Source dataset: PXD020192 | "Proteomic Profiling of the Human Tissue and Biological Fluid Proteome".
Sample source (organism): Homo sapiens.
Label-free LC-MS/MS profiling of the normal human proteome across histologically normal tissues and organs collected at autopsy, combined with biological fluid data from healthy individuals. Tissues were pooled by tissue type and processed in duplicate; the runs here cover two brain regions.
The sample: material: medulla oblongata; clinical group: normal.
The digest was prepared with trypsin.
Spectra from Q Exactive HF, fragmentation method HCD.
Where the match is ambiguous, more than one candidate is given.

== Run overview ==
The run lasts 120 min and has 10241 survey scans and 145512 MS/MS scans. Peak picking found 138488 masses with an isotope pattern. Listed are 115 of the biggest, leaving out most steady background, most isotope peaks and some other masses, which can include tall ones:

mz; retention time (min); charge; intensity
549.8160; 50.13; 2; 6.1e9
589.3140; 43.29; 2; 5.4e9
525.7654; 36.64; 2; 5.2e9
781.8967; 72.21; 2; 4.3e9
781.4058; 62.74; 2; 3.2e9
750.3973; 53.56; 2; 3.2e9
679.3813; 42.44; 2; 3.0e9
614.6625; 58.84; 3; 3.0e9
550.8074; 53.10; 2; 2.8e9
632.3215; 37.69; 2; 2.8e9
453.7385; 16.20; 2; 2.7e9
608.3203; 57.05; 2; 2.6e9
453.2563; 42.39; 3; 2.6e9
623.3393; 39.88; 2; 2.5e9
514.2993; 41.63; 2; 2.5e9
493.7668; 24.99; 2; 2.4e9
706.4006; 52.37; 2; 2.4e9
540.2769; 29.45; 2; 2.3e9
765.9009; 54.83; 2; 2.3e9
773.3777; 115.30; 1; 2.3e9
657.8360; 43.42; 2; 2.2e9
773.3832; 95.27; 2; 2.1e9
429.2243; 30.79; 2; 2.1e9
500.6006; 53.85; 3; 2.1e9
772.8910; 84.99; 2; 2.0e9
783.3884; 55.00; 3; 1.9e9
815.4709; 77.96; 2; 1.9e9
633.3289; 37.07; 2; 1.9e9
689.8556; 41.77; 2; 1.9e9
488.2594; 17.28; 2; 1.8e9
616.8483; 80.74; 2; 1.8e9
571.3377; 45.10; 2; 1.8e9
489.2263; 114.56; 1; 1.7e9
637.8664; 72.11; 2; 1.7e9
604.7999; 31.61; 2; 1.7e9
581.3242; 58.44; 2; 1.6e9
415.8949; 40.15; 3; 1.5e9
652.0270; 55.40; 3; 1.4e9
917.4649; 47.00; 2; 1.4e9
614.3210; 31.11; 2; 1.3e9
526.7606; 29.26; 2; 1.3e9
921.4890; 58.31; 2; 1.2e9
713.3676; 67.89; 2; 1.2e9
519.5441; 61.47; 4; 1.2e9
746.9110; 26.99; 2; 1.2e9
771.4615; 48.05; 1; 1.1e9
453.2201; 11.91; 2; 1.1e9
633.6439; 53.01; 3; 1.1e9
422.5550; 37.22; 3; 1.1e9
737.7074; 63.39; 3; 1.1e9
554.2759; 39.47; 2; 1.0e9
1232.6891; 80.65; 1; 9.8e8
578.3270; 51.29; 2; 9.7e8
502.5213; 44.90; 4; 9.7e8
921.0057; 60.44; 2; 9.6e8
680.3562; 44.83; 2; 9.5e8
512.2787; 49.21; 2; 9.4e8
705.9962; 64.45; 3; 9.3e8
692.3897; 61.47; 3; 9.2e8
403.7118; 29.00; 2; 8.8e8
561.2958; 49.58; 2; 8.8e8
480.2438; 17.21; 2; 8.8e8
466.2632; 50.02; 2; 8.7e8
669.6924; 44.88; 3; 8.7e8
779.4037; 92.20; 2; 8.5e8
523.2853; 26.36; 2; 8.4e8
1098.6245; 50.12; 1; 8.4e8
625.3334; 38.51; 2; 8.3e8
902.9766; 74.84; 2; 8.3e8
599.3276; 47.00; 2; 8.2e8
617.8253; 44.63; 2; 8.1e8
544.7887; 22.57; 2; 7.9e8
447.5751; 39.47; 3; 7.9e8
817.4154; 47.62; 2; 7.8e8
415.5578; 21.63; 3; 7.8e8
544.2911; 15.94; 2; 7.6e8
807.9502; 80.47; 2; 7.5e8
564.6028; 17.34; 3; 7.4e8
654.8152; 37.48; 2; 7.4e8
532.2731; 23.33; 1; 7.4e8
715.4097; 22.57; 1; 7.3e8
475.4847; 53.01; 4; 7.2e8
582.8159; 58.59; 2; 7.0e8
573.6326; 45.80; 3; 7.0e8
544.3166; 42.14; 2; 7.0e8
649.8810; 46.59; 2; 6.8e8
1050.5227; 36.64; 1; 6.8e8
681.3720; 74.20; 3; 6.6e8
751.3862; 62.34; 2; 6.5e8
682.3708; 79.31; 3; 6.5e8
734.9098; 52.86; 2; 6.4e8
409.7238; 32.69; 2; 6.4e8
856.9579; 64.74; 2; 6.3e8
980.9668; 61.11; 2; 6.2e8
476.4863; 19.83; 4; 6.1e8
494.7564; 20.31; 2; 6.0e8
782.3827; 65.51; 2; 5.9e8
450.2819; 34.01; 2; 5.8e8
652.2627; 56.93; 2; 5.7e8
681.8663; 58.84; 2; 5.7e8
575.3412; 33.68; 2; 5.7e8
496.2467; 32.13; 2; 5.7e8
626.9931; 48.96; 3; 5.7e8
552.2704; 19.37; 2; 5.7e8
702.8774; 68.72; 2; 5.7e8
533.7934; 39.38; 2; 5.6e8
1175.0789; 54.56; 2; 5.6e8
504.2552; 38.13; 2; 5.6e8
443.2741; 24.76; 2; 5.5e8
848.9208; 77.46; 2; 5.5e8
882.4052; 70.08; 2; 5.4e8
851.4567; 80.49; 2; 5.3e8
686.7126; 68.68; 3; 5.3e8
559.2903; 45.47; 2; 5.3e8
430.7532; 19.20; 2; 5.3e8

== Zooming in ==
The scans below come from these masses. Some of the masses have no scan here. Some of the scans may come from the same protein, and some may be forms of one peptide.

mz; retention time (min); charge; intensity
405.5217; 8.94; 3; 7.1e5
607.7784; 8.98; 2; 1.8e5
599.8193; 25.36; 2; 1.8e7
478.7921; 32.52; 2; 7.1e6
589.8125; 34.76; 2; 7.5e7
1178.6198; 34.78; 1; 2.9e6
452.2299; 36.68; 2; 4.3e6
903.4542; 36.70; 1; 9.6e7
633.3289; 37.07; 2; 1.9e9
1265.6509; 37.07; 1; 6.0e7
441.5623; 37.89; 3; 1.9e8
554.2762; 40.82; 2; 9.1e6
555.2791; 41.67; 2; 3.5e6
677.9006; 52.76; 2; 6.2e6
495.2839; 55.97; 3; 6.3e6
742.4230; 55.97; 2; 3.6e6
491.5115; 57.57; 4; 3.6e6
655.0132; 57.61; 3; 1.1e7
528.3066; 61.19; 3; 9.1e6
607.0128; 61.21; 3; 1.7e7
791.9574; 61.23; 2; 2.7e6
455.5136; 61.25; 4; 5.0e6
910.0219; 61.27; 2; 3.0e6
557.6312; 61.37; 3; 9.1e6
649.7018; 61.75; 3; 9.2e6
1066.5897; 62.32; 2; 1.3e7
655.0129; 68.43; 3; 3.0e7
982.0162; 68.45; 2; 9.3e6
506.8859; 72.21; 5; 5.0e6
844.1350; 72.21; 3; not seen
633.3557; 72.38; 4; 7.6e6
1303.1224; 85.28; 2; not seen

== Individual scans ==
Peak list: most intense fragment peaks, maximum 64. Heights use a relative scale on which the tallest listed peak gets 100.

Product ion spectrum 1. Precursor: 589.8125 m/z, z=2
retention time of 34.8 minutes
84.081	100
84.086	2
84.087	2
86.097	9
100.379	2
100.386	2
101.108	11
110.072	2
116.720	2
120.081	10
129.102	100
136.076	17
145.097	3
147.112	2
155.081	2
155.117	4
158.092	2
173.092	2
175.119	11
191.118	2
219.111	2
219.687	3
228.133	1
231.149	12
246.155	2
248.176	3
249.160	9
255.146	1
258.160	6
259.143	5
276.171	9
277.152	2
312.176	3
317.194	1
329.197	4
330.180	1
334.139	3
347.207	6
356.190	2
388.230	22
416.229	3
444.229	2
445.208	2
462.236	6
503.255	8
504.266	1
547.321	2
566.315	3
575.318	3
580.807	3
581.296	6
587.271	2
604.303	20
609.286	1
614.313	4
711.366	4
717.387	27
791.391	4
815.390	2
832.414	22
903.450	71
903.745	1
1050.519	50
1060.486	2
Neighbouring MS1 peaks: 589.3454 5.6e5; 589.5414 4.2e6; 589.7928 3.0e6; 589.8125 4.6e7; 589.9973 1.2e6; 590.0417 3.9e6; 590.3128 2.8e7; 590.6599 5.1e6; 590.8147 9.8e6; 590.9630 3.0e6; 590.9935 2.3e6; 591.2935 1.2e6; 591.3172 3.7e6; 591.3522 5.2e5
Fragment matches: 175.119 -> y1 | 246.155 -> y2 | 317.194 -> y3 | 388.230 -> y4 | 503.255 -> y5 | 604.303 -> y6 | 717.387 -> y7 | 832.414 -> y8 | 903.450 -> y9 | 1050.519 -> y10 | 276.171 -> b2 | 347.207 -> b3 | 462.236 -> b4 | 575.318 -> b5 | 791.391 -> b7 | 158.092 -> y1-NH3 | 587.271 -> y6-NH3 | 815.390 -> y8-NH3 | 258.160 -> b2-H2O | 259.143 -> b2-NH3 | 329.197 -> b3-H2O | 330.180 -> b3-NH3 | 445.208 -> b4-NH3 | 101.108 -> a1 | 248.176 -> a2 | 547.321 -> a5 | 580.807 -> precursor-H2O++ | 581.296 -> precursor-NH3++ | 191.118 -> internal FA-CO | 219.111 -> internal FA | 334.139 -> internal FAD | 84.081 -> imm. K-NH3 | 86.097 -> imm. L/I | 120.081 -> imm. F
Call: KFADLTDAAAR 99%
Protein: Glial fibrillary acidic protein (GFAP, P14136)

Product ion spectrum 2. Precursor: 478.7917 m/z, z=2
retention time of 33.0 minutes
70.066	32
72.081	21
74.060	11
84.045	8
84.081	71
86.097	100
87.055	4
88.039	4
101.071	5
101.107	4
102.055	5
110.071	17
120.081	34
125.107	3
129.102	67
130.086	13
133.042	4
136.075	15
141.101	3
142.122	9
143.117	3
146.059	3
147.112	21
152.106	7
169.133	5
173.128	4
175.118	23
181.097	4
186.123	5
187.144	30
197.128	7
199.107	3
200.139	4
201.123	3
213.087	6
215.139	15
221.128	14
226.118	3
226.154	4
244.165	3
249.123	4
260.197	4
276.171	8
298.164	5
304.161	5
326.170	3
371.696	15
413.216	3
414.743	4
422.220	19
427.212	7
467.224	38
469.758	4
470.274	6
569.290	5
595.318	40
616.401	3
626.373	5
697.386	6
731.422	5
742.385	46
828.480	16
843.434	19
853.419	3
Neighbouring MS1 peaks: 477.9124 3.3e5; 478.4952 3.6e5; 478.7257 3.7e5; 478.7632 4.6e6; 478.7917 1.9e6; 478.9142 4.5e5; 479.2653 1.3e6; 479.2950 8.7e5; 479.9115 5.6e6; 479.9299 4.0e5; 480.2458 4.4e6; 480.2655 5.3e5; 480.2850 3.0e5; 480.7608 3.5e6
Fragment matches: 147.112 -> y1 | 260.197 -> y2 | 616.401 -> y6 | 731.422 -> y7 | 828.480 -> y8 | 414.743 -> y8++ | 226.154 -> b2 | 697.386 -> b7 | 129.102 -> y1-H2O | 130.086 -> y1-NH3 | 101.107 -> a1 | 470.274 -> precursor-NH3++ | 326.170 -> internal PDL | 569.290 -> internal PDLTAA | 70.066 -> imm. P | 74.060 -> imm. T | 84.081 -> imm. K-NH3 | 86.097 -> imm. L/I | 88.039 -> imm. D
Call: KPDLTAALK 70%
Protein: Glial fibrillary acidic protein (GFAP, P14136), if the peptide is right

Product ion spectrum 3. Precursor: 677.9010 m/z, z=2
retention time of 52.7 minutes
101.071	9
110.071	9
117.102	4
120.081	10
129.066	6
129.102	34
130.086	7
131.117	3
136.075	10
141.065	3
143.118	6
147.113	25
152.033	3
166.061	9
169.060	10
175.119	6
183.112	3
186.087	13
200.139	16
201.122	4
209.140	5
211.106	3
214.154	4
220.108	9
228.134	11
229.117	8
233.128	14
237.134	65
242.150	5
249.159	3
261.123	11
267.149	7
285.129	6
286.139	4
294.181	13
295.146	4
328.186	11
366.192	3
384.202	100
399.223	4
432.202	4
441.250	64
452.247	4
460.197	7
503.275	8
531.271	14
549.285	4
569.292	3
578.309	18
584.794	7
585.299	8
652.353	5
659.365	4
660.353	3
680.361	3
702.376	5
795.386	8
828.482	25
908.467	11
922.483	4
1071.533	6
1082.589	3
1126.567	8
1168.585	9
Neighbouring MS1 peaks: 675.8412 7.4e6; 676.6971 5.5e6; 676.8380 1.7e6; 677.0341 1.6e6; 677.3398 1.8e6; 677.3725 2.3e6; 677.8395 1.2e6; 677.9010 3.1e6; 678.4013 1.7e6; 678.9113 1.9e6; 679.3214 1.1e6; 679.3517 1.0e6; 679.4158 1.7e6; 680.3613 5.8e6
Fragment matches: 147.113 -> y1 | 828.482 -> y8 | 229.117 -> b2 | 328.186 -> b3 | 399.223 -> b4 | 129.102 -> y1-H2O | 130.086 -> y1-NH3 | 211.106 -> b2-H2O | 201.122 -> a2
Call: LDVAKPDLTAALK 60%
Protein: Glial fibrillary acidic protein (GFAP, P14136), if the peptide is right

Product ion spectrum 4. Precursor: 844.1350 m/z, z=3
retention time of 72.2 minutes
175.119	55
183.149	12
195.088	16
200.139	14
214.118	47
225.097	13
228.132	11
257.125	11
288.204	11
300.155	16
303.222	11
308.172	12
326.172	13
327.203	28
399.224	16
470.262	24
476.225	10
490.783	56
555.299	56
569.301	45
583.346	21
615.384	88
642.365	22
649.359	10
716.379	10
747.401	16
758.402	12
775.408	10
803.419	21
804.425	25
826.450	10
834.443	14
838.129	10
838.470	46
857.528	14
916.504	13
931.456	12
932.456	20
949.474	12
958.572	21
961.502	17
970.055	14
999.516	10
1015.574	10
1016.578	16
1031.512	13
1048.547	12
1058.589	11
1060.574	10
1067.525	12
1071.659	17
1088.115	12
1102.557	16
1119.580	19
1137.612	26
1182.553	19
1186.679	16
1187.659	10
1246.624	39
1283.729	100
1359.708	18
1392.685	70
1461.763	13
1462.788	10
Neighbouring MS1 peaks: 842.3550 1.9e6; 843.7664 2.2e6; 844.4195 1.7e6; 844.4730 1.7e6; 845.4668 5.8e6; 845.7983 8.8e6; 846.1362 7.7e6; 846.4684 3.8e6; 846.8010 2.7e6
Fragment matches: 175.119 -> y1 | 288.204 -> y2 | 857.528 -> y7 | 958.572 -> y8 | 1071.659 -> y9 | 1186.679 -> y10 | 1283.729 -> y11 | 642.365 -> y11++ | 970.055 -> y17++ | 1088.115 -> y19++ | 257.125 -> b2 | 834.443 -> b7 | 949.474 -> b8 | 1048.547 -> b9 | 1119.580 -> b10 | 476.225 -> b4-NH3 | 931.456 -> b8-H2O | 932.456 -> b8-NH3 | 1031.512 -> b9-NH3 | 1102.557 -> b10-NH3 | 838.129 -> precursor-H2O+++ | 838.470 -> precursor-NH3+++ | 326.172 -> internal PDL | 399.224 -> internal LDVA
Call: QQVHVELDVAKPDLTAALK[+57.0215]EIR 55%; or QQVHVELDVAKPDLTAALKE[+57.0215]IR 15%
Protein: Glial fibrillary acidic protein (GFAP, P14136), if the peptide is right

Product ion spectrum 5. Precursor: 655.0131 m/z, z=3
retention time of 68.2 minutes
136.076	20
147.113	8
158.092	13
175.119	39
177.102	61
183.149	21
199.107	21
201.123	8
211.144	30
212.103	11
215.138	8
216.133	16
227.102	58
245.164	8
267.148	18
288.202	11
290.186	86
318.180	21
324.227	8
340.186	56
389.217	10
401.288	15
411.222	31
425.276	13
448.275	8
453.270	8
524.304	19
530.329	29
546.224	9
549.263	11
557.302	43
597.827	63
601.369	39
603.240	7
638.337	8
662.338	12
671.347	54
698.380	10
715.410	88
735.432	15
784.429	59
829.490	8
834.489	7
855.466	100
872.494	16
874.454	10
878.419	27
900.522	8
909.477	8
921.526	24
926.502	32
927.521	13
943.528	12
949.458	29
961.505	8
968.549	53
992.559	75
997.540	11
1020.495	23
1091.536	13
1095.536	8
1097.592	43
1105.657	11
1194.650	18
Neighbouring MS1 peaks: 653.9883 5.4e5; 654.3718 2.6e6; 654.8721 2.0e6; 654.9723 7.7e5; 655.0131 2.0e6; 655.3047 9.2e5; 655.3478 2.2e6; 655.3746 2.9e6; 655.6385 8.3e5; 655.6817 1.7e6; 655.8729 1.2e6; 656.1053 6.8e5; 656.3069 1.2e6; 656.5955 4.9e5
Fragment matches: 175.119 -> y1 | 288.202 -> y2 | 401.288 -> y3 | 530.329 -> y4 | 601.369 -> y5 | 715.410 -> y6 | 872.494 -> y7 | 943.528 -> y8 | 874.454 -> y16++ | 216.133 -> b2 | 549.263 -> b5 | 878.419 -> b8 | 949.458 -> b9 | 1020.495 -> b10 | 1091.536 -> b11 | 158.092 -> y1-NH3 | 698.380 -> y6-NH3 | 855.466 -> y7-NH3 | 926.502 -> y8-NH3 | 997.540 -> y9-NH3 | 199.107 -> b2-NH3
Call: SKFADLTDAAAR[+0.9840]NAELLR 90%
Protein: Glial fibrillary acidic protein (GFAP, P14136)

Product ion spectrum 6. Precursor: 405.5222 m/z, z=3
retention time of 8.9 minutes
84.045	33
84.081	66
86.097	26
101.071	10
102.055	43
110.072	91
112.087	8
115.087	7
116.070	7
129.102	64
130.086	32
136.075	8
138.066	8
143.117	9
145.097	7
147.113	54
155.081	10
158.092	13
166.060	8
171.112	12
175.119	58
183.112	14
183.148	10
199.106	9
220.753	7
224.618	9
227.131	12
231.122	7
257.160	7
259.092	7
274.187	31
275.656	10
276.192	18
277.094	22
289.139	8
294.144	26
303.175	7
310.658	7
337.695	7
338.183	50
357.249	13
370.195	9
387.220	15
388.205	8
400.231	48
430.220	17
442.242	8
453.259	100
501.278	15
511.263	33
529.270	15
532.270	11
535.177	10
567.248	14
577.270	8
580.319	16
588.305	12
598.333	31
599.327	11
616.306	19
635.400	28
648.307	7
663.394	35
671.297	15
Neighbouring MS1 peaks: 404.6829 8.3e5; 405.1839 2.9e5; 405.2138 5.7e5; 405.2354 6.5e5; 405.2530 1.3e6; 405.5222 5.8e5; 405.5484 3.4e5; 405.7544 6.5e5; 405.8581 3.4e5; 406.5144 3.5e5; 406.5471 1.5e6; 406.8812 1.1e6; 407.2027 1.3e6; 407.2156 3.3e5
Fragment matches: 175.119 -> y1 | 338.183 -> y2 | 567.248 -> y4 | 224.618 -> b4++ | 577.270 -> b5 | 289.139 -> b5++ | 648.307 -> b6 | 158.092 -> y1-NH3 | 294.144 -> b3-NH3 | 430.220 -> b4-H2O | 84.045 -> a1 | 155.081 -> a2 | 84.081 -> imm. K-NH3 | 101.071 -> imm. Q | 102.055 -> imm. E | 110.072 -> imm. H | 112.087 -> imm. R-NH3 | 136.075 -> imm. Y
Call: [-17.0265]-QAKHEANDYR 99%
Protein: Glial fibrillary acidic protein (GFAP, P14136)

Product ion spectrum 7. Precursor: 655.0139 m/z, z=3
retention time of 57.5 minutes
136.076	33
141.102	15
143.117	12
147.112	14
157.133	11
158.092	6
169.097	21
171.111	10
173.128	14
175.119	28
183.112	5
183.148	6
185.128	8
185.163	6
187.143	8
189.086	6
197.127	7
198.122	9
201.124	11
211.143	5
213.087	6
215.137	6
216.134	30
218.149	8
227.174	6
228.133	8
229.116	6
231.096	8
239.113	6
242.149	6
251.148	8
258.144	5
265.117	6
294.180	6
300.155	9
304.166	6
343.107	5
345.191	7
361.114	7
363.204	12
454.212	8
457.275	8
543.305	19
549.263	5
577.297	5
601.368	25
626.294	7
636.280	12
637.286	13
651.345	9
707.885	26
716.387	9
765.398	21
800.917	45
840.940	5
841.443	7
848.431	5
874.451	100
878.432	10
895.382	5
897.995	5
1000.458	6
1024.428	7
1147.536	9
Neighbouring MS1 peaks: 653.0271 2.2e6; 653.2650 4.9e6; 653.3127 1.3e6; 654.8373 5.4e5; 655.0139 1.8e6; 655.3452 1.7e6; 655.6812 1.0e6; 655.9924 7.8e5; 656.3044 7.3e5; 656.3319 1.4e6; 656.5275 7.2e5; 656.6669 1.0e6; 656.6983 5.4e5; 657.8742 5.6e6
The same precursor as scan 5, but 11 min earlier. A modification may sit on another residue here, which would move the fragments between the two sites. Recurring here: that scan's b2, b5, b8, y1, y5 and y16++.
Fragment matches: 175.119 -> y1 | 601.368 -> y5 | 716.387 -> y6 | 543.305 -> y10++ | 651.345 -> y12++ | 707.885 -> y13++ | 765.398 -> y14++ | 800.917 -> y15++ | 874.451 -> y16++ | 216.134 -> b2 | 363.204 -> b3 | 549.263 -> b5 | 878.432 -> b8 | 158.092 -> y1-NH3 | 198.122 -> b2-H2O | 345.191 -> b3-H2O | 187.143 -> internal LT-CO | 197.127 -> internal LT-H2O | 201.124 -> internal DL-CO | 215.137 -> internal LT | 227.174 -> internal LL | 229.116 -> internal DL | 300.155 -> internal ADL
Call: SKFADLTDAAARN[+0.9840]AELLR 98%
Protein: Glial fibrillary acidic protein (GFAP, P14136)

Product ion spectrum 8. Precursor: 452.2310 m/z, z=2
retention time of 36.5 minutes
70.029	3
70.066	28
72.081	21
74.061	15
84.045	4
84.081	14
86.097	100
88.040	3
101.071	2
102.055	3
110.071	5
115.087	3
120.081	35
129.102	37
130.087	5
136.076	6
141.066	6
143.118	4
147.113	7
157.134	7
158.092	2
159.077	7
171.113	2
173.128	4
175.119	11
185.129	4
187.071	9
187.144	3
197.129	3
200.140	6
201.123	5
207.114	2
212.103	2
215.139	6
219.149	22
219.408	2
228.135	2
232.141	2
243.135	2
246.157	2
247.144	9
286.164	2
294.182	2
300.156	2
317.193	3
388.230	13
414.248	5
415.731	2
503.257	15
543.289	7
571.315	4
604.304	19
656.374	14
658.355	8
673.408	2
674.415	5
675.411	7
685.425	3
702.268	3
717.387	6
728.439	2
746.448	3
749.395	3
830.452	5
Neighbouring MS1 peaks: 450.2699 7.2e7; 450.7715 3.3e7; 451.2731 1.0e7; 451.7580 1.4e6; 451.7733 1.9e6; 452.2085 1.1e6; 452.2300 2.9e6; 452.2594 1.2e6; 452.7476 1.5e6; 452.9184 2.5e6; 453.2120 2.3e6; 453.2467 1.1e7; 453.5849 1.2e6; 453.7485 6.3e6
Against scan 1, this peptide measures about 275.16 Da lighter. Shared peaks include scan 1's y1, y2, y3, y4, y5, y6 and y7. Moved by the same mass: that scan's b4 to 187.071 (b2 here), b5 to 300.156 (b3 here).
Fragment matches: 175.119 -> y1 | 246.157 -> y2 | 317.193 -> y3 | 388.230 -> y4 | 503.257 -> y5 | 604.304 -> y6 | 717.387 -> y7 | 187.071 -> b2 | 300.156 -> b3 | 158.092 -> y1-NH3 | 159.077 -> a2 | 74.061 -> imm. T | 86.097 -> imm. L/I | 88.040 -> imm. D
Call: ADLTDAAAR 99%
Protein: Glial fibrillary acidic protein (GFAP, P14136)

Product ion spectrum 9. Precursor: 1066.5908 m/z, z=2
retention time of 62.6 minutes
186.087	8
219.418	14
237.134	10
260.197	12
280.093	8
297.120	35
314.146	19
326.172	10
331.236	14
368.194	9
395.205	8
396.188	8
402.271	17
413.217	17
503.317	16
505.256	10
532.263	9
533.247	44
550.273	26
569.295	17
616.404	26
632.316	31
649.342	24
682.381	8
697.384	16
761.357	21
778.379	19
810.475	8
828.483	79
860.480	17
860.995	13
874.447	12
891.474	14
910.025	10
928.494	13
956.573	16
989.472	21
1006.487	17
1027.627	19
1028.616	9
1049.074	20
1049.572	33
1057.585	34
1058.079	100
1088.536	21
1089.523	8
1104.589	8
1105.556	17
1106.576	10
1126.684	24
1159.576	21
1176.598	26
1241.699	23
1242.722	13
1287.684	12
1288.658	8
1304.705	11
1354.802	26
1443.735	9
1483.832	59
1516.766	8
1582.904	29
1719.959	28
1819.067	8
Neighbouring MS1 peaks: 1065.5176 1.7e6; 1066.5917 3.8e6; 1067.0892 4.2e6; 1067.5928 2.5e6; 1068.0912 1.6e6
Fragment matches: nothing assigned
Call: unidentified

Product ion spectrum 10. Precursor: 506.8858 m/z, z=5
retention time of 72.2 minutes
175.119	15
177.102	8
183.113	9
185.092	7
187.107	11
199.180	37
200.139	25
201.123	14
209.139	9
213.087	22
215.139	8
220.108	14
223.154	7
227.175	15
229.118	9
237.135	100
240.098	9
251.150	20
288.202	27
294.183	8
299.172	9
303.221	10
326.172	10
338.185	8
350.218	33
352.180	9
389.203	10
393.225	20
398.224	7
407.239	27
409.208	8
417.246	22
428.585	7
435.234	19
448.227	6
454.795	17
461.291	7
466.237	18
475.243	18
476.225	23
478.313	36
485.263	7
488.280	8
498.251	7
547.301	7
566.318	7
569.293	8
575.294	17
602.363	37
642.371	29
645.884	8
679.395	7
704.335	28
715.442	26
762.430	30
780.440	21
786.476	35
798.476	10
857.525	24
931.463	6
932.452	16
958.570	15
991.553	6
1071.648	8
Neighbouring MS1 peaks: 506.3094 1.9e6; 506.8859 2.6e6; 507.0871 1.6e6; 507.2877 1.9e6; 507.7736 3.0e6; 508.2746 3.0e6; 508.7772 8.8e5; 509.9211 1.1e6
Fragment matches: 175.119 -> y1 | 288.202 -> y2 | 417.246 -> y3 | 602.363 -> y4 | 715.442 -> y5 | 786.476 -> y6 | 857.525 -> y7 | 958.570 -> y8 | 1071.648 -> y9 | 642.371 -> y11++ | 428.585 -> y11+++ | 566.318 -> y15+++ | 475.243 -> b8++ | 240.098 -> b2-NH3 | 338.185 -> b3-H2O | 476.225 -> b4-NH3 | 575.294 -> b5-NH3 | 704.335 -> b6-NH3 | 352.180 -> b6-H2O++ | 409.208 -> b7-NH3++ | 931.463 -> b8-H2O | 932.452 -> b8-NH3 | 466.237 -> b8-H2O++ | 326.172 -> internal PDL | 569.293 -> internal PDLTAA
Call: QQVHVELDVAKPDLTAALK[+57.0215]EIR 90%
Protein: Glial fibrillary acidic protein (GFAP, P14136)

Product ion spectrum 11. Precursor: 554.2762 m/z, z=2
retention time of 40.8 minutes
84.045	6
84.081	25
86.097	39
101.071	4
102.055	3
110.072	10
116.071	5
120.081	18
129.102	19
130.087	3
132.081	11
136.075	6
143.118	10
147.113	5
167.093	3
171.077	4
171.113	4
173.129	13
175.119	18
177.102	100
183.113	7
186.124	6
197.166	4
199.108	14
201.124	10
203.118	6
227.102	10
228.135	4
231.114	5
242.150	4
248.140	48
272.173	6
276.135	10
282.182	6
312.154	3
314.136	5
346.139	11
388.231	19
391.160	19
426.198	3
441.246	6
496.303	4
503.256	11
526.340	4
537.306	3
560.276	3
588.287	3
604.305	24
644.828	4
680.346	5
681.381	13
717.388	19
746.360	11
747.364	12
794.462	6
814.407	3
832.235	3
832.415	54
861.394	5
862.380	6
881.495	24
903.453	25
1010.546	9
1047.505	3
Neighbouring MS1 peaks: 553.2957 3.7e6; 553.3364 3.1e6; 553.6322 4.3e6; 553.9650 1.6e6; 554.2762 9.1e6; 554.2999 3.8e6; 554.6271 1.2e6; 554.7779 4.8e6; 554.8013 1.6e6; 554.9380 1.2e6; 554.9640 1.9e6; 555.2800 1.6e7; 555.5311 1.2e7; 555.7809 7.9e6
Compared with scan 1, the neutral mass is about 71.07 Da lighter. Recurring here: scan 1's y1, y4, y5, y6, y7, y8 and y9. Shifted by that mass: scan 1's b3 to 276.135 (b2 here), b4 to 391.160 (b3 here).
Fragment matches: 175.119 -> y1 | 388.231 -> y4 | 503.256 -> y5 | 604.305 -> y6 | 717.388 -> y7 | 832.415 -> y8 | 903.453 -> y9 | 276.135 -> b2 | 391.160 -> b3 | 814.407 -> y8-H2O | 177.102 -> a1 | 248.140 -> a2 | 86.097 -> imm. L/I | 120.081 -> imm. F
Call: [+57.0215]-FADLTDAAAR 85%
Protein: Glial fibrillary acidic protein (GFAP, P14136)

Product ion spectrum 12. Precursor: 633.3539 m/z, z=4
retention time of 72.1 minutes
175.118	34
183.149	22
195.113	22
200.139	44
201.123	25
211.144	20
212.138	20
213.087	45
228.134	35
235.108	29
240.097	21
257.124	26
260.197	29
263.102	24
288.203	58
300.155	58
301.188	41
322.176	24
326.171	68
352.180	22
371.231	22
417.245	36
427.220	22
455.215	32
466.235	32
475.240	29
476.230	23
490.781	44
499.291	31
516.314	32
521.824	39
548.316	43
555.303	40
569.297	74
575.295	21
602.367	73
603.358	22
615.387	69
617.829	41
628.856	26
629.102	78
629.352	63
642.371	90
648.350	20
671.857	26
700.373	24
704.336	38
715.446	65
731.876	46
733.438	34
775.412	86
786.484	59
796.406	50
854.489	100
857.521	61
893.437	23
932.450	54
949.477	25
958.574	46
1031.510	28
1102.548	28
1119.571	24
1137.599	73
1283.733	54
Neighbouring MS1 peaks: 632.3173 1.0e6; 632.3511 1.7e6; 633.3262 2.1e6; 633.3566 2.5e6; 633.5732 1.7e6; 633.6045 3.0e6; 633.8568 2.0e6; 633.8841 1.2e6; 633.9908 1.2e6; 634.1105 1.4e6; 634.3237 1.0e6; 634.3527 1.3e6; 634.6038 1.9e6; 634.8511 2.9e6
Same neutral mass as scan 10, in a different charge state and at about the same time. Shared peaks include scan 10's y2, y3, y4, y5, y6, y7, y8 and y11++.
Fragment matches: 175.118 -> y1 | 288.203 -> y2 | 417.245 -> y3 | 602.367 -> y4 | 715.446 -> y5 | 786.484 -> y6 | 857.521 -> y7 | 958.574 -> y8 | 1283.733 -> y11 | 642.371 -> y11++ | 257.124 -> b2 | 949.477 -> b8 | 475.240 -> b8++ | 1119.571 -> b10 | 240.097 -> b2-NH3 | 476.230 -> b4-NH3 | 575.295 -> b5-NH3 | 704.336 -> b6-NH3 | 352.180 -> b6-H2O++ | 932.450 -> b8-NH3 | 466.235 -> b8-H2O++ | 1031.510 -> b9-NH3 | 1102.548 -> b10-NH3 | 628.856 -> precursor-H2O++++ | 629.102 -> precursor-NH3++++ | 200.139 -> internal AK | 213.087 -> internal PD | 228.134 -> internal QV | 326.171 -> internal PDL | 427.220 -> internal PDLT | 499.291 -> internal ALK[+57.0215]E | 569.297 -> internal PDLTAA | 629.352 -> precursor-NH3++++ 13C
Call: QQVHVELDVAKPDLTAALK[+57.0215]EIR 85%
Protein: Glial fibrillary acidic protein (GFAP, P14136)

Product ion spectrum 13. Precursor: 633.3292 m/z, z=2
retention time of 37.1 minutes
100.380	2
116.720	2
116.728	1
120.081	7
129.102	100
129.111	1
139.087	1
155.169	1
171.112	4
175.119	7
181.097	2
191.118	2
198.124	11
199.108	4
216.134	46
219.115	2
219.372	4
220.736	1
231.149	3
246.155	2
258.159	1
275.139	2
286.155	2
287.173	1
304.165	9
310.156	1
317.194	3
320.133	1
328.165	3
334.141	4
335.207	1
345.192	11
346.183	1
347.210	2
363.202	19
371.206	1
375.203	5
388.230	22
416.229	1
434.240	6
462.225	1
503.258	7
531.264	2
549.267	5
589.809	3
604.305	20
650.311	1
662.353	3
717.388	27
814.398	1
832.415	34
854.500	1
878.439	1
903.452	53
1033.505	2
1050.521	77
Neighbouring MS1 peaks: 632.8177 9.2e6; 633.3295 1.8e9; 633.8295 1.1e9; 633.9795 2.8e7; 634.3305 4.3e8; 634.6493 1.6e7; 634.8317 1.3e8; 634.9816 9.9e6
Compared with scan 1, this peptide measures about 87.03 Da heavier. The peaks in common include scan 1's y3, y4, y5, y6, y7, y8, y9 and y10. Moved by the same mass: scan 1's b2 to 363.202 (b3 here), b3 to 434.240 (b4 here), b4 to 549.267 (b5 here), b5 to 662.353 (b6 here).
Fragment matches: 175.119 -> y1 | 246.155 -> y2 | 317.194 -> y3 | 388.230 -> y4 | 503.258 -> y5 | 604.305 -> y6 | 717.388 -> y7 | 832.415 -> y8 | 903.452 -> y9 | 1050.521 -> y10 | 589.809 -> y11++ | 216.134 -> b2 | 363.202 -> b3 | 434.240 -> b4 | 549.267 -> b5 | 662.353 -> b6 | 371.206 -> y4-NH3 | 814.398 -> y8-H2O | 198.124 -> b2-H2O | 199.108 -> b2-NH3 | 345.192 -> b3-H2O | 416.229 -> b4-H2O | 335.207 -> a3 | 191.118 -> internal FA-CO | 219.115 -> internal FA | 334.141 -> internal FAD | 347.210 -> internal KFA | 120.081 -> imm. F
Call: SKFADLTDAAAR 99%
Protein: Glial fibrillary acidic protein (GFAP, P14136)

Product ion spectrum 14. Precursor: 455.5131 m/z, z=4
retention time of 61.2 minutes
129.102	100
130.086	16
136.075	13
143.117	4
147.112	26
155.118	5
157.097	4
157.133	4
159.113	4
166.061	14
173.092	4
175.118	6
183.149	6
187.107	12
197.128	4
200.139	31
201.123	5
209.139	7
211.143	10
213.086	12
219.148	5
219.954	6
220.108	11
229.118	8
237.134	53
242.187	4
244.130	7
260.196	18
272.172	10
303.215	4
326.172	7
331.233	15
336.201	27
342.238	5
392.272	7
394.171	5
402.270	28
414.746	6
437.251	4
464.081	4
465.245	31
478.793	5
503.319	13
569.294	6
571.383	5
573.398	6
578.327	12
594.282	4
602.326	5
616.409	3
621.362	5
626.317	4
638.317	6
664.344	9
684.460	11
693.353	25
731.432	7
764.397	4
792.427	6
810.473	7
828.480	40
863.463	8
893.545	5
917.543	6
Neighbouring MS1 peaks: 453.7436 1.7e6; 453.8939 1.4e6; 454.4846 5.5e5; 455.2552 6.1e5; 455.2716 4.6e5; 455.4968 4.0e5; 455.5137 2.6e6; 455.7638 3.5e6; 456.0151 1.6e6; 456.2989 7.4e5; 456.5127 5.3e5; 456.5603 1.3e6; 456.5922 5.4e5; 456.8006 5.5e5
Fragment matches: 147.112 -> y1 | 260.196 -> y2 | 331.233 -> y3 | 402.270 -> y4 | 503.319 -> y5 | 616.409 -> y6 | 731.432 -> y7 | 828.480 -> y8 | 414.746 -> y8++ | 478.793 -> y9++ | 621.362 -> y12++ | 237.134 -> b2 | 336.201 -> b3 | 465.245 -> b4 | 578.327 -> b5 | 693.353 -> b6 | 792.427 -> b7 | 863.463 -> b8 | 602.326 -> b11++ | 129.102 -> y1-H2O | 130.086 -> y1-NH3 | 242.187 -> y2-H2O | 810.473 -> y8-H2O | 209.139 -> a2 | 437.251 -> a4 | 173.092 -> internal TA | 200.139 -> internal AK | 201.123 -> internal VE-CO | 213.086 -> internal PD | 229.118 -> internal VE | 244.130 -> internal TAA | 326.172 -> internal PDL | 569.294 -> internal PDLTAA
Call: VHVELDVAKPDLTAALK 99%
Protein: Glial fibrillary acidic protein (GFAP, P14136)

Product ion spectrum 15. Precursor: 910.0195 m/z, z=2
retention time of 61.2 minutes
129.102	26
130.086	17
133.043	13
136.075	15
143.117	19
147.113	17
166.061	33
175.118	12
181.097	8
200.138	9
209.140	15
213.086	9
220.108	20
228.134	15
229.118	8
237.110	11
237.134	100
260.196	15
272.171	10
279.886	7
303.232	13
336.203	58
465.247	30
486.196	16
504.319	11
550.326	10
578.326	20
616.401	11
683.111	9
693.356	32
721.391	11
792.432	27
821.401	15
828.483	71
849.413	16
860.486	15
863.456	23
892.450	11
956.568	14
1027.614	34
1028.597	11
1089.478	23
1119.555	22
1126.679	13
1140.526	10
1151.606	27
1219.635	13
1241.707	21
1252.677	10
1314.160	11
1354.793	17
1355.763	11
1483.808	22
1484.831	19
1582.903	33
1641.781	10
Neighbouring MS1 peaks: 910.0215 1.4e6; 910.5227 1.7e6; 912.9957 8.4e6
Same neutral mass as scan 14, in a different charge state and at about the same time. Shared peaks include that scan's b5, b6, b7, b8, y1, y2, y6 and y8.
Fragment matches: 147.113 -> y1 | 260.196 -> y2 | 616.401 -> y6 | 828.483 -> y8 | 956.568 -> y9 | 1027.614 -> y10 | 1126.679 -> y11 | 1241.707 -> y12 | 1354.793 -> y13 | 1582.903 -> y15 | 860.486 -> y16++ | 237.134 -> b2 | 336.203 -> b3 | 465.247 -> b4 | 578.326 -> b5 | 693.356 -> b6 | 792.432 -> b7 | 863.456 -> b8 | 129.102 -> y1-H2O | 130.086 -> y1-NH3 | 209.140 -> a2 | 200.138 -> internal AK | 213.086 -> internal PD | 229.118 -> internal VE
Call: VHVELDVAKPDLTAALK 99%
Protein: Glial fibrillary acidic protein (GFAP, P14136)

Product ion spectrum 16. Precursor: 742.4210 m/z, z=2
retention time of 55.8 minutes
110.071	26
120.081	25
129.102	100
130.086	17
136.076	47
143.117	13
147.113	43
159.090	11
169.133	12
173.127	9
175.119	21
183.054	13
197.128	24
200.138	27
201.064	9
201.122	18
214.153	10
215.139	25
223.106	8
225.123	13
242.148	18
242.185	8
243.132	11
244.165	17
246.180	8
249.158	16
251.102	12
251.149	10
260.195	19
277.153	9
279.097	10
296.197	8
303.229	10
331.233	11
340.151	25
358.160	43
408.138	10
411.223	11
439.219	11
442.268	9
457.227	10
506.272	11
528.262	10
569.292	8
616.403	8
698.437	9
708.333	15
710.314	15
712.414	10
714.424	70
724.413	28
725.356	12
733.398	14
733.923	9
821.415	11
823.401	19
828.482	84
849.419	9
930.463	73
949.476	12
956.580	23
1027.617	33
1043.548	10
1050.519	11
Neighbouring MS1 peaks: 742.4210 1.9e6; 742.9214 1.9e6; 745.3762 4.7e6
Against scan 14, this peptide measures about 335.20 Da lighter. The peaks in common include scan 14's y1, y2, y3, y6 and y8. Shifted by that mass: scan 14's b5 to 243.132 (b2 here), b6 to 358.160 (b3 here), b7 to 457.227 (b4 here), b8 to 528.262 (b5 here).
Fragment matches: 147.113 -> y1 | 260.195 -> y2 | 331.233 -> y3 | 616.403 -> y6 | 828.482 -> y8 | 956.580 -> y9 | 1027.617 -> y10 | 243.132 -> b2 | 358.160 -> b3 | 457.227 -> b4 | 528.262 -> b5 | 129.102 -> y1-H2O | 130.086 -> y1-NH3 | 242.185 -> y2-H2O | 225.123 -> b2-H2O | 340.151 -> b3-H2O | 439.219 -> b4-H2O | 215.139 -> a2 | 733.923 -> precursor-NH3++ | 569.292 -> internal PDLTAA
Call: ELDVAKPDLTAALK 99%
Protein: Glial fibrillary acidic protein (GFAP, P14136)

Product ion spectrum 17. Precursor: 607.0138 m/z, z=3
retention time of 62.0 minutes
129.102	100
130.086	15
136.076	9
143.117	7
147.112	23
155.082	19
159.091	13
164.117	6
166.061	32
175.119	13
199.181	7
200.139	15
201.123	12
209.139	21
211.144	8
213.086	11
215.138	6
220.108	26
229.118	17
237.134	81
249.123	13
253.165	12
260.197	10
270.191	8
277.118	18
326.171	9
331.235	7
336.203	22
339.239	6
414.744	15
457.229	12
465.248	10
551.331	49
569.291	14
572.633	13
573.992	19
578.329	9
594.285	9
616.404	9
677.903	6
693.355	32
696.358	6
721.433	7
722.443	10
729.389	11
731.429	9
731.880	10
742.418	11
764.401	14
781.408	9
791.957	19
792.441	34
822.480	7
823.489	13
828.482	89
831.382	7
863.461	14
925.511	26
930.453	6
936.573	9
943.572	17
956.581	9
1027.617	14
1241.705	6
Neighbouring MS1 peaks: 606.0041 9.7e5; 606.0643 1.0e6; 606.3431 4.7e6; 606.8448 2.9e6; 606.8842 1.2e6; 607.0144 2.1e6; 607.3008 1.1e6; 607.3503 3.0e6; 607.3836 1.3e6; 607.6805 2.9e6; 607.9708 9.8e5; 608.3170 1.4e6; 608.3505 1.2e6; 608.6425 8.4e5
The same neutral mass as scan 14, in a different charge state. Shared peaks include scan 14's b8, y1, y2, y3, y6, y7, y8 and y8++.
Fragment matches: 147.112 -> y1 | 260.197 -> y2 | 331.235 -> y3 | 616.404 -> y6 | 731.429 -> y7 | 828.482 -> y8 | 414.744 -> y8++ | 956.581 -> y9 | 1027.617 -> y10 | 1241.705 -> y12 | 677.903 -> y13++ | 742.418 -> y14++ | 791.957 -> y15++ | 573.992 -> y16+++ | 237.134 -> b2 | 336.203 -> b3 | 465.248 -> b4 | 578.329 -> b5 | 693.355 -> b6 | 863.461 -> b8 | 129.102 -> y1-H2O | 130.086 -> y1-NH3 | 209.139 -> a2 | 326.171 -> internal PDL | 457.229 -> internal VELD | 569.291 -> internal PDLTAA
Call: VHVELDVAKPDLTAALK 99%
Protein: Glial fibrillary acidic protein (GFAP, P14136)

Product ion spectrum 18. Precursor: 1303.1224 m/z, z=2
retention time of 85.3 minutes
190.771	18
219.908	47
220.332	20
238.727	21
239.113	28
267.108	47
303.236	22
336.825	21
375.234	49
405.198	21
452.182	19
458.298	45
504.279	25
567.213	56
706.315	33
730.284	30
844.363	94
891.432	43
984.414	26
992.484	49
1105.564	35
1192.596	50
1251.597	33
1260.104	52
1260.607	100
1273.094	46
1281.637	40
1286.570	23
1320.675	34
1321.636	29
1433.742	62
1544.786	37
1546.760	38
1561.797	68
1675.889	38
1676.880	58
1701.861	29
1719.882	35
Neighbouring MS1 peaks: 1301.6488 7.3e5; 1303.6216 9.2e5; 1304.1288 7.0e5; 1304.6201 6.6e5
Fragment matches: 375.234 -> y3 | 504.279 -> y4 | 1321.636 -> y11 | 1719.882 -> y14 | 267.108 -> b2 | 452.182 -> b4 | 567.213 -> b5 | 730.284 -> b6 | 1546.760 -> y13-NH3 | 1701.861 -> y14-H2O | 239.113 -> a2
Call: HEANDYRRQ[+0.9840]LQSLTC[+57.0215]DLESLR 50%; or HEANDYRRQLQSLTC[+57.0215]DLESLR as its M+1 isotope 30%; or HEANDYRRQLQ[+0.9840]SLTC[+57.0215]DLESLR 5%
Protein: Glial fibrillary acidic protein (GFAP, P14136)

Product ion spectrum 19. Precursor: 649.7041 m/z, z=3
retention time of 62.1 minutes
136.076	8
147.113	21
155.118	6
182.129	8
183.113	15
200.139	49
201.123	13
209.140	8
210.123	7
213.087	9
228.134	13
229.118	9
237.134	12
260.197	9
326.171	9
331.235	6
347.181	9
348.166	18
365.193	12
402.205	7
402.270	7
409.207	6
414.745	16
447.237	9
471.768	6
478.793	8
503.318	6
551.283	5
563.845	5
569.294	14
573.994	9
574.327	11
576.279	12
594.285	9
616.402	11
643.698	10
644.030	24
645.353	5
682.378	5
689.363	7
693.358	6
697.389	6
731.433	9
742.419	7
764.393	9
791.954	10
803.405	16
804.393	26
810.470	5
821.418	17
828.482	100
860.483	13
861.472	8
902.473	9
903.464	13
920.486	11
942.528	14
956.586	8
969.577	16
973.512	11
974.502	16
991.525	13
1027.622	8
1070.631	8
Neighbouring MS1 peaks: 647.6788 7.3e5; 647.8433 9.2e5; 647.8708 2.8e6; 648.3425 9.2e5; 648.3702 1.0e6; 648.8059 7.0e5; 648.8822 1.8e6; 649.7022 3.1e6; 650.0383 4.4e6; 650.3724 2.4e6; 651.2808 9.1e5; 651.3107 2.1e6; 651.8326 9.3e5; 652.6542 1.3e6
Against scan 15, this peptide measures about 128.07 Da heavier. Recurring here: scan 15's y1, y2, y6, y8, y9, y10 and y16++. Moved by the same mass: that scan's b2 to 365.193 (b3 here), b6 to 821.418 (b7 here), b7 to 920.486 (b8 here), b8 to 991.525 (b9 here).
Fragment matches: 147.113 -> y1 | 260.197 -> y2 | 331.235 -> y3 | 402.270 -> y4 | 503.318 -> y5 | 616.402 -> y6 | 731.433 -> y7 | 828.482 -> y8 | 414.745 -> y8++ | 956.586 -> y9 | 478.793 -> y9++ | 1027.622 -> y10 | 563.845 -> y11++ | 742.419 -> y14++ | 791.954 -> y15++ | 860.483 -> y16++ | 573.994 -> y16+++ | 228.134 -> b2 | 365.193 -> b3 | 821.418 -> b7 | 920.486 -> b8 | 991.525 -> b9 | 810.470 -> y8-H2O | 210.123 -> b2-H2O | 347.181 -> b3-H2O | 348.166 -> b3-NH3 | 447.237 -> b4-NH3 | 576.279 -> b5-NH3 | 689.363 -> b6-NH3 | 803.405 -> b7-H2O | 804.393 -> b7-NH3 | 402.205 -> b7-H2O++ | 902.473 -> b8-H2O | 903.464 -> b8-NH3 | 973.512 -> b9-H2O | 974.502 -> b9-NH3 | 200.139 -> a2 | 643.698 -> precursor-H2O+++ | 644.030 -> precursor-NH3+++ | 201.123 -> internal VE-CO | 209.140 -> internal VH-CO | 213.087 -> internal PD | 229.118 -> internal VE | 237.134 -> internal VH | 326.171 -> internal PDL | 569.294 -> internal PDLTAA | 574.327 -> y16+++ 13C
Call: QVHVELDVAKPDLTAALK 99%
Protein: Glial fibrillary acidic protein (GFAP, P14136)

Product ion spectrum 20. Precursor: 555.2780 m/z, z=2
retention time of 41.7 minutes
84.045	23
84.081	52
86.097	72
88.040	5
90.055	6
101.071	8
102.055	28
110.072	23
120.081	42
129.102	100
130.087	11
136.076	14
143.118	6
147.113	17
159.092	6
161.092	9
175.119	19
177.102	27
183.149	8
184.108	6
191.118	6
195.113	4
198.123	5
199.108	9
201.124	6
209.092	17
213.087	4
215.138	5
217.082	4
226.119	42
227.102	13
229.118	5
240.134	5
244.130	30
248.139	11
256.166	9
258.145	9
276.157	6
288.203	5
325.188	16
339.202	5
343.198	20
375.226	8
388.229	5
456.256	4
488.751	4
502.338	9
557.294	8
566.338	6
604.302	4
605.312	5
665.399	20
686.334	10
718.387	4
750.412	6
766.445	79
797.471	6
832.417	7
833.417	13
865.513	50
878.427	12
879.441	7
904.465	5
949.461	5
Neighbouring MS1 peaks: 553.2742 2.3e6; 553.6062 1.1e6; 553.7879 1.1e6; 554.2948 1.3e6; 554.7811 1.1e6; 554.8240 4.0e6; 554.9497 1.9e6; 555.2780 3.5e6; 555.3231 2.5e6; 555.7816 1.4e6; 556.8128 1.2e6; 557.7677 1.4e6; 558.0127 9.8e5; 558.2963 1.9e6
Fragment matches: 90.055 -> y1 | 161.092 -> y2 | 878.427 -> b8 | 949.461 -> b9 | 198.123 -> b2-H2O | 199.108 -> b2-NH3 | 84.081 -> imm. K-NH3 | 86.097 -> imm. L/I | 88.040 -> imm. D | 120.081 -> imm. F
Call: SKFADLTDAAA 30%
Protein: Glial fibrillary acidic protein (GFAP, P14136), if the peptide is right

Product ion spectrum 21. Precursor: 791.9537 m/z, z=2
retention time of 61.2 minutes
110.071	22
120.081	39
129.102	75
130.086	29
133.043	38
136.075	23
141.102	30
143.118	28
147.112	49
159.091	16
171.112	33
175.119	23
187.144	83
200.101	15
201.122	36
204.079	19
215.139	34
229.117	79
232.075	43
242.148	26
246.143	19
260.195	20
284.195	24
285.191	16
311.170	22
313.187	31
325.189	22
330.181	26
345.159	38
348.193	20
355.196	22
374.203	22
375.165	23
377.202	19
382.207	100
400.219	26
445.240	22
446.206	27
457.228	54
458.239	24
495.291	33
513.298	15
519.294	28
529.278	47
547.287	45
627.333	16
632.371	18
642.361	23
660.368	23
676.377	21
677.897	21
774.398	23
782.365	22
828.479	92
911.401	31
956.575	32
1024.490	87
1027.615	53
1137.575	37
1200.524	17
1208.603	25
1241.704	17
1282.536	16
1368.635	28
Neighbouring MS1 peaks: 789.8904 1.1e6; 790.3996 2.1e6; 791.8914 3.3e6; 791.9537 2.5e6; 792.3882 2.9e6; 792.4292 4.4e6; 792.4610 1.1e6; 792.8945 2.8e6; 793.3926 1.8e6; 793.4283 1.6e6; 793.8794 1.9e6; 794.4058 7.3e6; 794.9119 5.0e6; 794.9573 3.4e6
Compared with scan 16, this peptide measures about 99.07 Da heavier. Shared peaks include scan 16's y1, y2, y8, y9 and y10. Moved by the same mass: scan 16's b3 to 457.228 (b4 here), b5 to 627.333 (b6 here).
Fragment matches: 147.112 -> y1 | 260.195 -> y2 | 828.479 -> y8 | 956.575 -> y9 | 1027.615 -> y10 | 1241.704 -> y12 | 677.897 -> y13++ | 229.117 -> b2 | 457.228 -> b4 | 627.333 -> b6 | 129.102 -> y1-H2O | 130.086 -> y1-NH3 | 201.122 -> a2
Call: VELDVAKPDLTAALK 99%
Protein: Glial fibrillary acidic protein (GFAP, P14136)

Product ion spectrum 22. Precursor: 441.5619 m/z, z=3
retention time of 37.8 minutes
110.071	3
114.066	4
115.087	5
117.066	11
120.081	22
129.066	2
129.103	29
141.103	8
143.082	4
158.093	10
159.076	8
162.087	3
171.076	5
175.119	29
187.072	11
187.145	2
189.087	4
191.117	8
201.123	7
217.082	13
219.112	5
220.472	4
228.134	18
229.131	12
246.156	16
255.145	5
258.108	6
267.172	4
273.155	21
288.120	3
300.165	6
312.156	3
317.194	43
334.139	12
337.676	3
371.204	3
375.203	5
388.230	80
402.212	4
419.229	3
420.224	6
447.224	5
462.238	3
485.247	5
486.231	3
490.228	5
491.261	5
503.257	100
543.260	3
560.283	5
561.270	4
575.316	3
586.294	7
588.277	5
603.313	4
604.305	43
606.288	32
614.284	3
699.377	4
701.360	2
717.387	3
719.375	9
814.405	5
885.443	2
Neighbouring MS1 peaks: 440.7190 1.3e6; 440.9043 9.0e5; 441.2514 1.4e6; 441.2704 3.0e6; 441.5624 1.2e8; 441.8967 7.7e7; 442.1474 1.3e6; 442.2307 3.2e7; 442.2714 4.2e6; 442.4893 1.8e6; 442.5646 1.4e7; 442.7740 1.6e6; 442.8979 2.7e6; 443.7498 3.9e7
Compared with scan 13, the neutral mass is about 57.02 Da heavier. Recurring here: that scan's y1, y2, y3, y4, y5, y6 and y7. Moved by the same mass: that scan's b2 to 273.155, b3 to 420.224, b4 to 491.261, b5 to 606.288, b6 to 719.375.
Fragment matches: 175.119 -> y1 | 246.156 -> y2 | 317.194 -> y3 | 388.230 -> y4 | 503.257 -> y5 | 604.305 -> y6 | 717.387 -> y7 | 273.155 -> b2 | 420.224 -> b3 | 491.261 -> b4 | 606.288 -> b5 | 719.375 -> b6 | 158.093 -> y1-NH3 | 229.131 -> y2-NH3 | 300.165 -> y3-NH3 | 371.204 -> y4-NH3 | 485.247 -> y5-H2O | 486.231 -> y5-NH3 | 586.294 -> y6-H2O | 699.377 -> y7-H2O | 814.405 -> y8-H2O | 885.443 -> y9-H2O | 255.145 -> b2-H2O | 402.212 -> b3-H2O | 588.277 -> b5-H2O | 701.360 -> b6-H2O | 117.066 -> a1 | 115.087 -> internal AA-CO | 143.082 -> internal AA | 159.076 -> internal AD-CO | 187.072 -> internal AD | 189.087 -> internal TD-CO | 191.117 -> internal FA-CO | 217.082 -> internal TD | 219.112 -> internal FA | 258.108 -> internal DAA | 288.120 -> internal TDA | 334.139 -> internal FAD | 447.224 -> internal FADL | 462.238 -> internal KFAD | 120.081 -> imm. F
Call: [+57.0215]-SKFADLTDAAAR 75%
Protein: Glial fibrillary acidic protein (GFAP, P14136), if the peptide is right

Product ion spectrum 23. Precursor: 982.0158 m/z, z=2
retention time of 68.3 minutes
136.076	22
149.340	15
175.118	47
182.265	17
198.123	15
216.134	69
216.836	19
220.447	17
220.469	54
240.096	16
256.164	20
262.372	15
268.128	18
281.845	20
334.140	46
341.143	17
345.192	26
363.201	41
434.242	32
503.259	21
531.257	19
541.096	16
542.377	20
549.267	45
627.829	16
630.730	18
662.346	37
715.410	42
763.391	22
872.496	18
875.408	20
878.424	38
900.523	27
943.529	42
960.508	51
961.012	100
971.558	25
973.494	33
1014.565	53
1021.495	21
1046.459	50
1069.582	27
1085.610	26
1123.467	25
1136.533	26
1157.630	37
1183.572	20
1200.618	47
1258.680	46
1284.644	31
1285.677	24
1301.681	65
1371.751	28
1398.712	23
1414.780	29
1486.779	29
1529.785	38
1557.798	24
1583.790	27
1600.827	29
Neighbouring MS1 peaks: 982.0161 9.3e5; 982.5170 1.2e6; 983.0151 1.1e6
The same neutral mass as scan 5, in a different charge state and at about the same time. The peaks in common include scan 5's b2, b5, b8, y1, y6, y7 and y8.
Fragment matches: 175.118 -> y1 | 715.410 -> y6 | 872.496 -> y7 | 943.529 -> y8 | 1014.565 -> y9 | 1085.610 -> y10 | 1200.618 -> y11 | 1301.681 -> y12 | 1414.780 -> y13 | 1529.785 -> y14 | 1600.827 -> y15 | 216.134 -> b2 | 363.201 -> b3 | 434.242 -> b4 | 549.267 -> b5 | 662.346 -> b6 | 763.391 -> b7 | 878.424 -> b8 | 1284.644 -> y12-NH3 | 1583.790 -> y15-NH3 | 198.123 -> b2-H2O | 345.192 -> b3-H2O | 531.257 -> b5-H2O | 973.494 -> precursor-NH3++ | 334.140 -> internal FAD
Call: SKFADLTDAAAR[+0.9840]NAELLR 90%
Protein: Glial fibrillary acidic protein (GFAP, P14136)

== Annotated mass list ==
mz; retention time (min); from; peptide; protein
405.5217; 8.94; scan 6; [-17.0265]-QAKHEANDYR; GFAP
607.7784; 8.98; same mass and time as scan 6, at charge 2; [-17.0265]-QAKHEANDYR; GFAP
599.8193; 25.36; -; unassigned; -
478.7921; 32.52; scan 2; KPDLTAALK (uncertain); GFAP, if the peptide is right
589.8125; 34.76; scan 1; KFADLTDAAAR; GFAP
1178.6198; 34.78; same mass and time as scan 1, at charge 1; KFADLTDAAAR; GFAP
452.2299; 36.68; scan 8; ADLTDAAAR; GFAP
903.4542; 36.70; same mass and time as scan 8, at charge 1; ADLTDAAAR; GFAP
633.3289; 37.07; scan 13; SKFADLTDAAAR; GFAP
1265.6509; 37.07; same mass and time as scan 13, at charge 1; SKFADLTDAAAR; GFAP
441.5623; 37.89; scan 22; [+57.0215]-SKFADLTDAAAR (uncertain); GFAP, if the peptide is right
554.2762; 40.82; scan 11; [+57.0215]-FADLTDAAAR; GFAP
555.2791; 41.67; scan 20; SKFADLTDAAA (only a guess); GFAP, if the peptide is right
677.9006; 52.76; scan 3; LDVAKPDLTAALK (uncertain); GFAP, if the peptide is right
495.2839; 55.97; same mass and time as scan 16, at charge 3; ELDVAKPDLTAALK; GFAP
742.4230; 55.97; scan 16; ELDVAKPDLTAALK; GFAP
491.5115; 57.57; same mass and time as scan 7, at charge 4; SKFADLTDAAARN[+0.9840]AELLR; GFAP
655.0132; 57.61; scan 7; SKFADLTDAAARN[+0.9840]AELLR; GFAP
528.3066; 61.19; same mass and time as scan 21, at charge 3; VELDVAKPDLTAALK; GFAP
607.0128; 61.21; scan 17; VHVELDVAKPDLTAALK; GFAP
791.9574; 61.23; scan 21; VELDVAKPDLTAALK; GFAP
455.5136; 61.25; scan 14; VHVELDVAKPDLTAALK; GFAP
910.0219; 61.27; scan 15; VHVELDVAKPDLTAALK; GFAP
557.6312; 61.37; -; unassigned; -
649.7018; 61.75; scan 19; QVHVELDVAKPDLTAALK; GFAP
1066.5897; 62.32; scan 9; unassigned; -
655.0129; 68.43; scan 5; SKFADLTDAAAR[+0.9840]NAELLR; GFAP
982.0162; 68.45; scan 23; SKFADLTDAAAR[+0.9840]NAELLR; GFAP
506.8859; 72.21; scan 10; QQVHVELDVAKPDLTAALK[+57.0215]EIR; GFAP
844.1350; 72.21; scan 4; QQVHVELDVAKPDLTAALK[+57.0215]EIR (uncertain); GFAP, if the peptide is right
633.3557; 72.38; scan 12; QQVHVELDVAKPDLTAALK[+57.0215]EIR; GFAP
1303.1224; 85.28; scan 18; HEANDYRRQ[+0.9840]LQSLTC[+57.0215]DLESLR (uncertain); GFAP

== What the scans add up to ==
- Scans 1, 5, 6, 7, 8, 10, 11, 12, 13, 14, 15, 16, 17, 18, 19, 21 and 23: 12 peptides of Glial fibrillary acidic protein (GFAP, P14136). These scans cover residues 218-239 and 259-300 of its 432 residues. Scans 2, 3, 4, 20 and 22 may belong here too.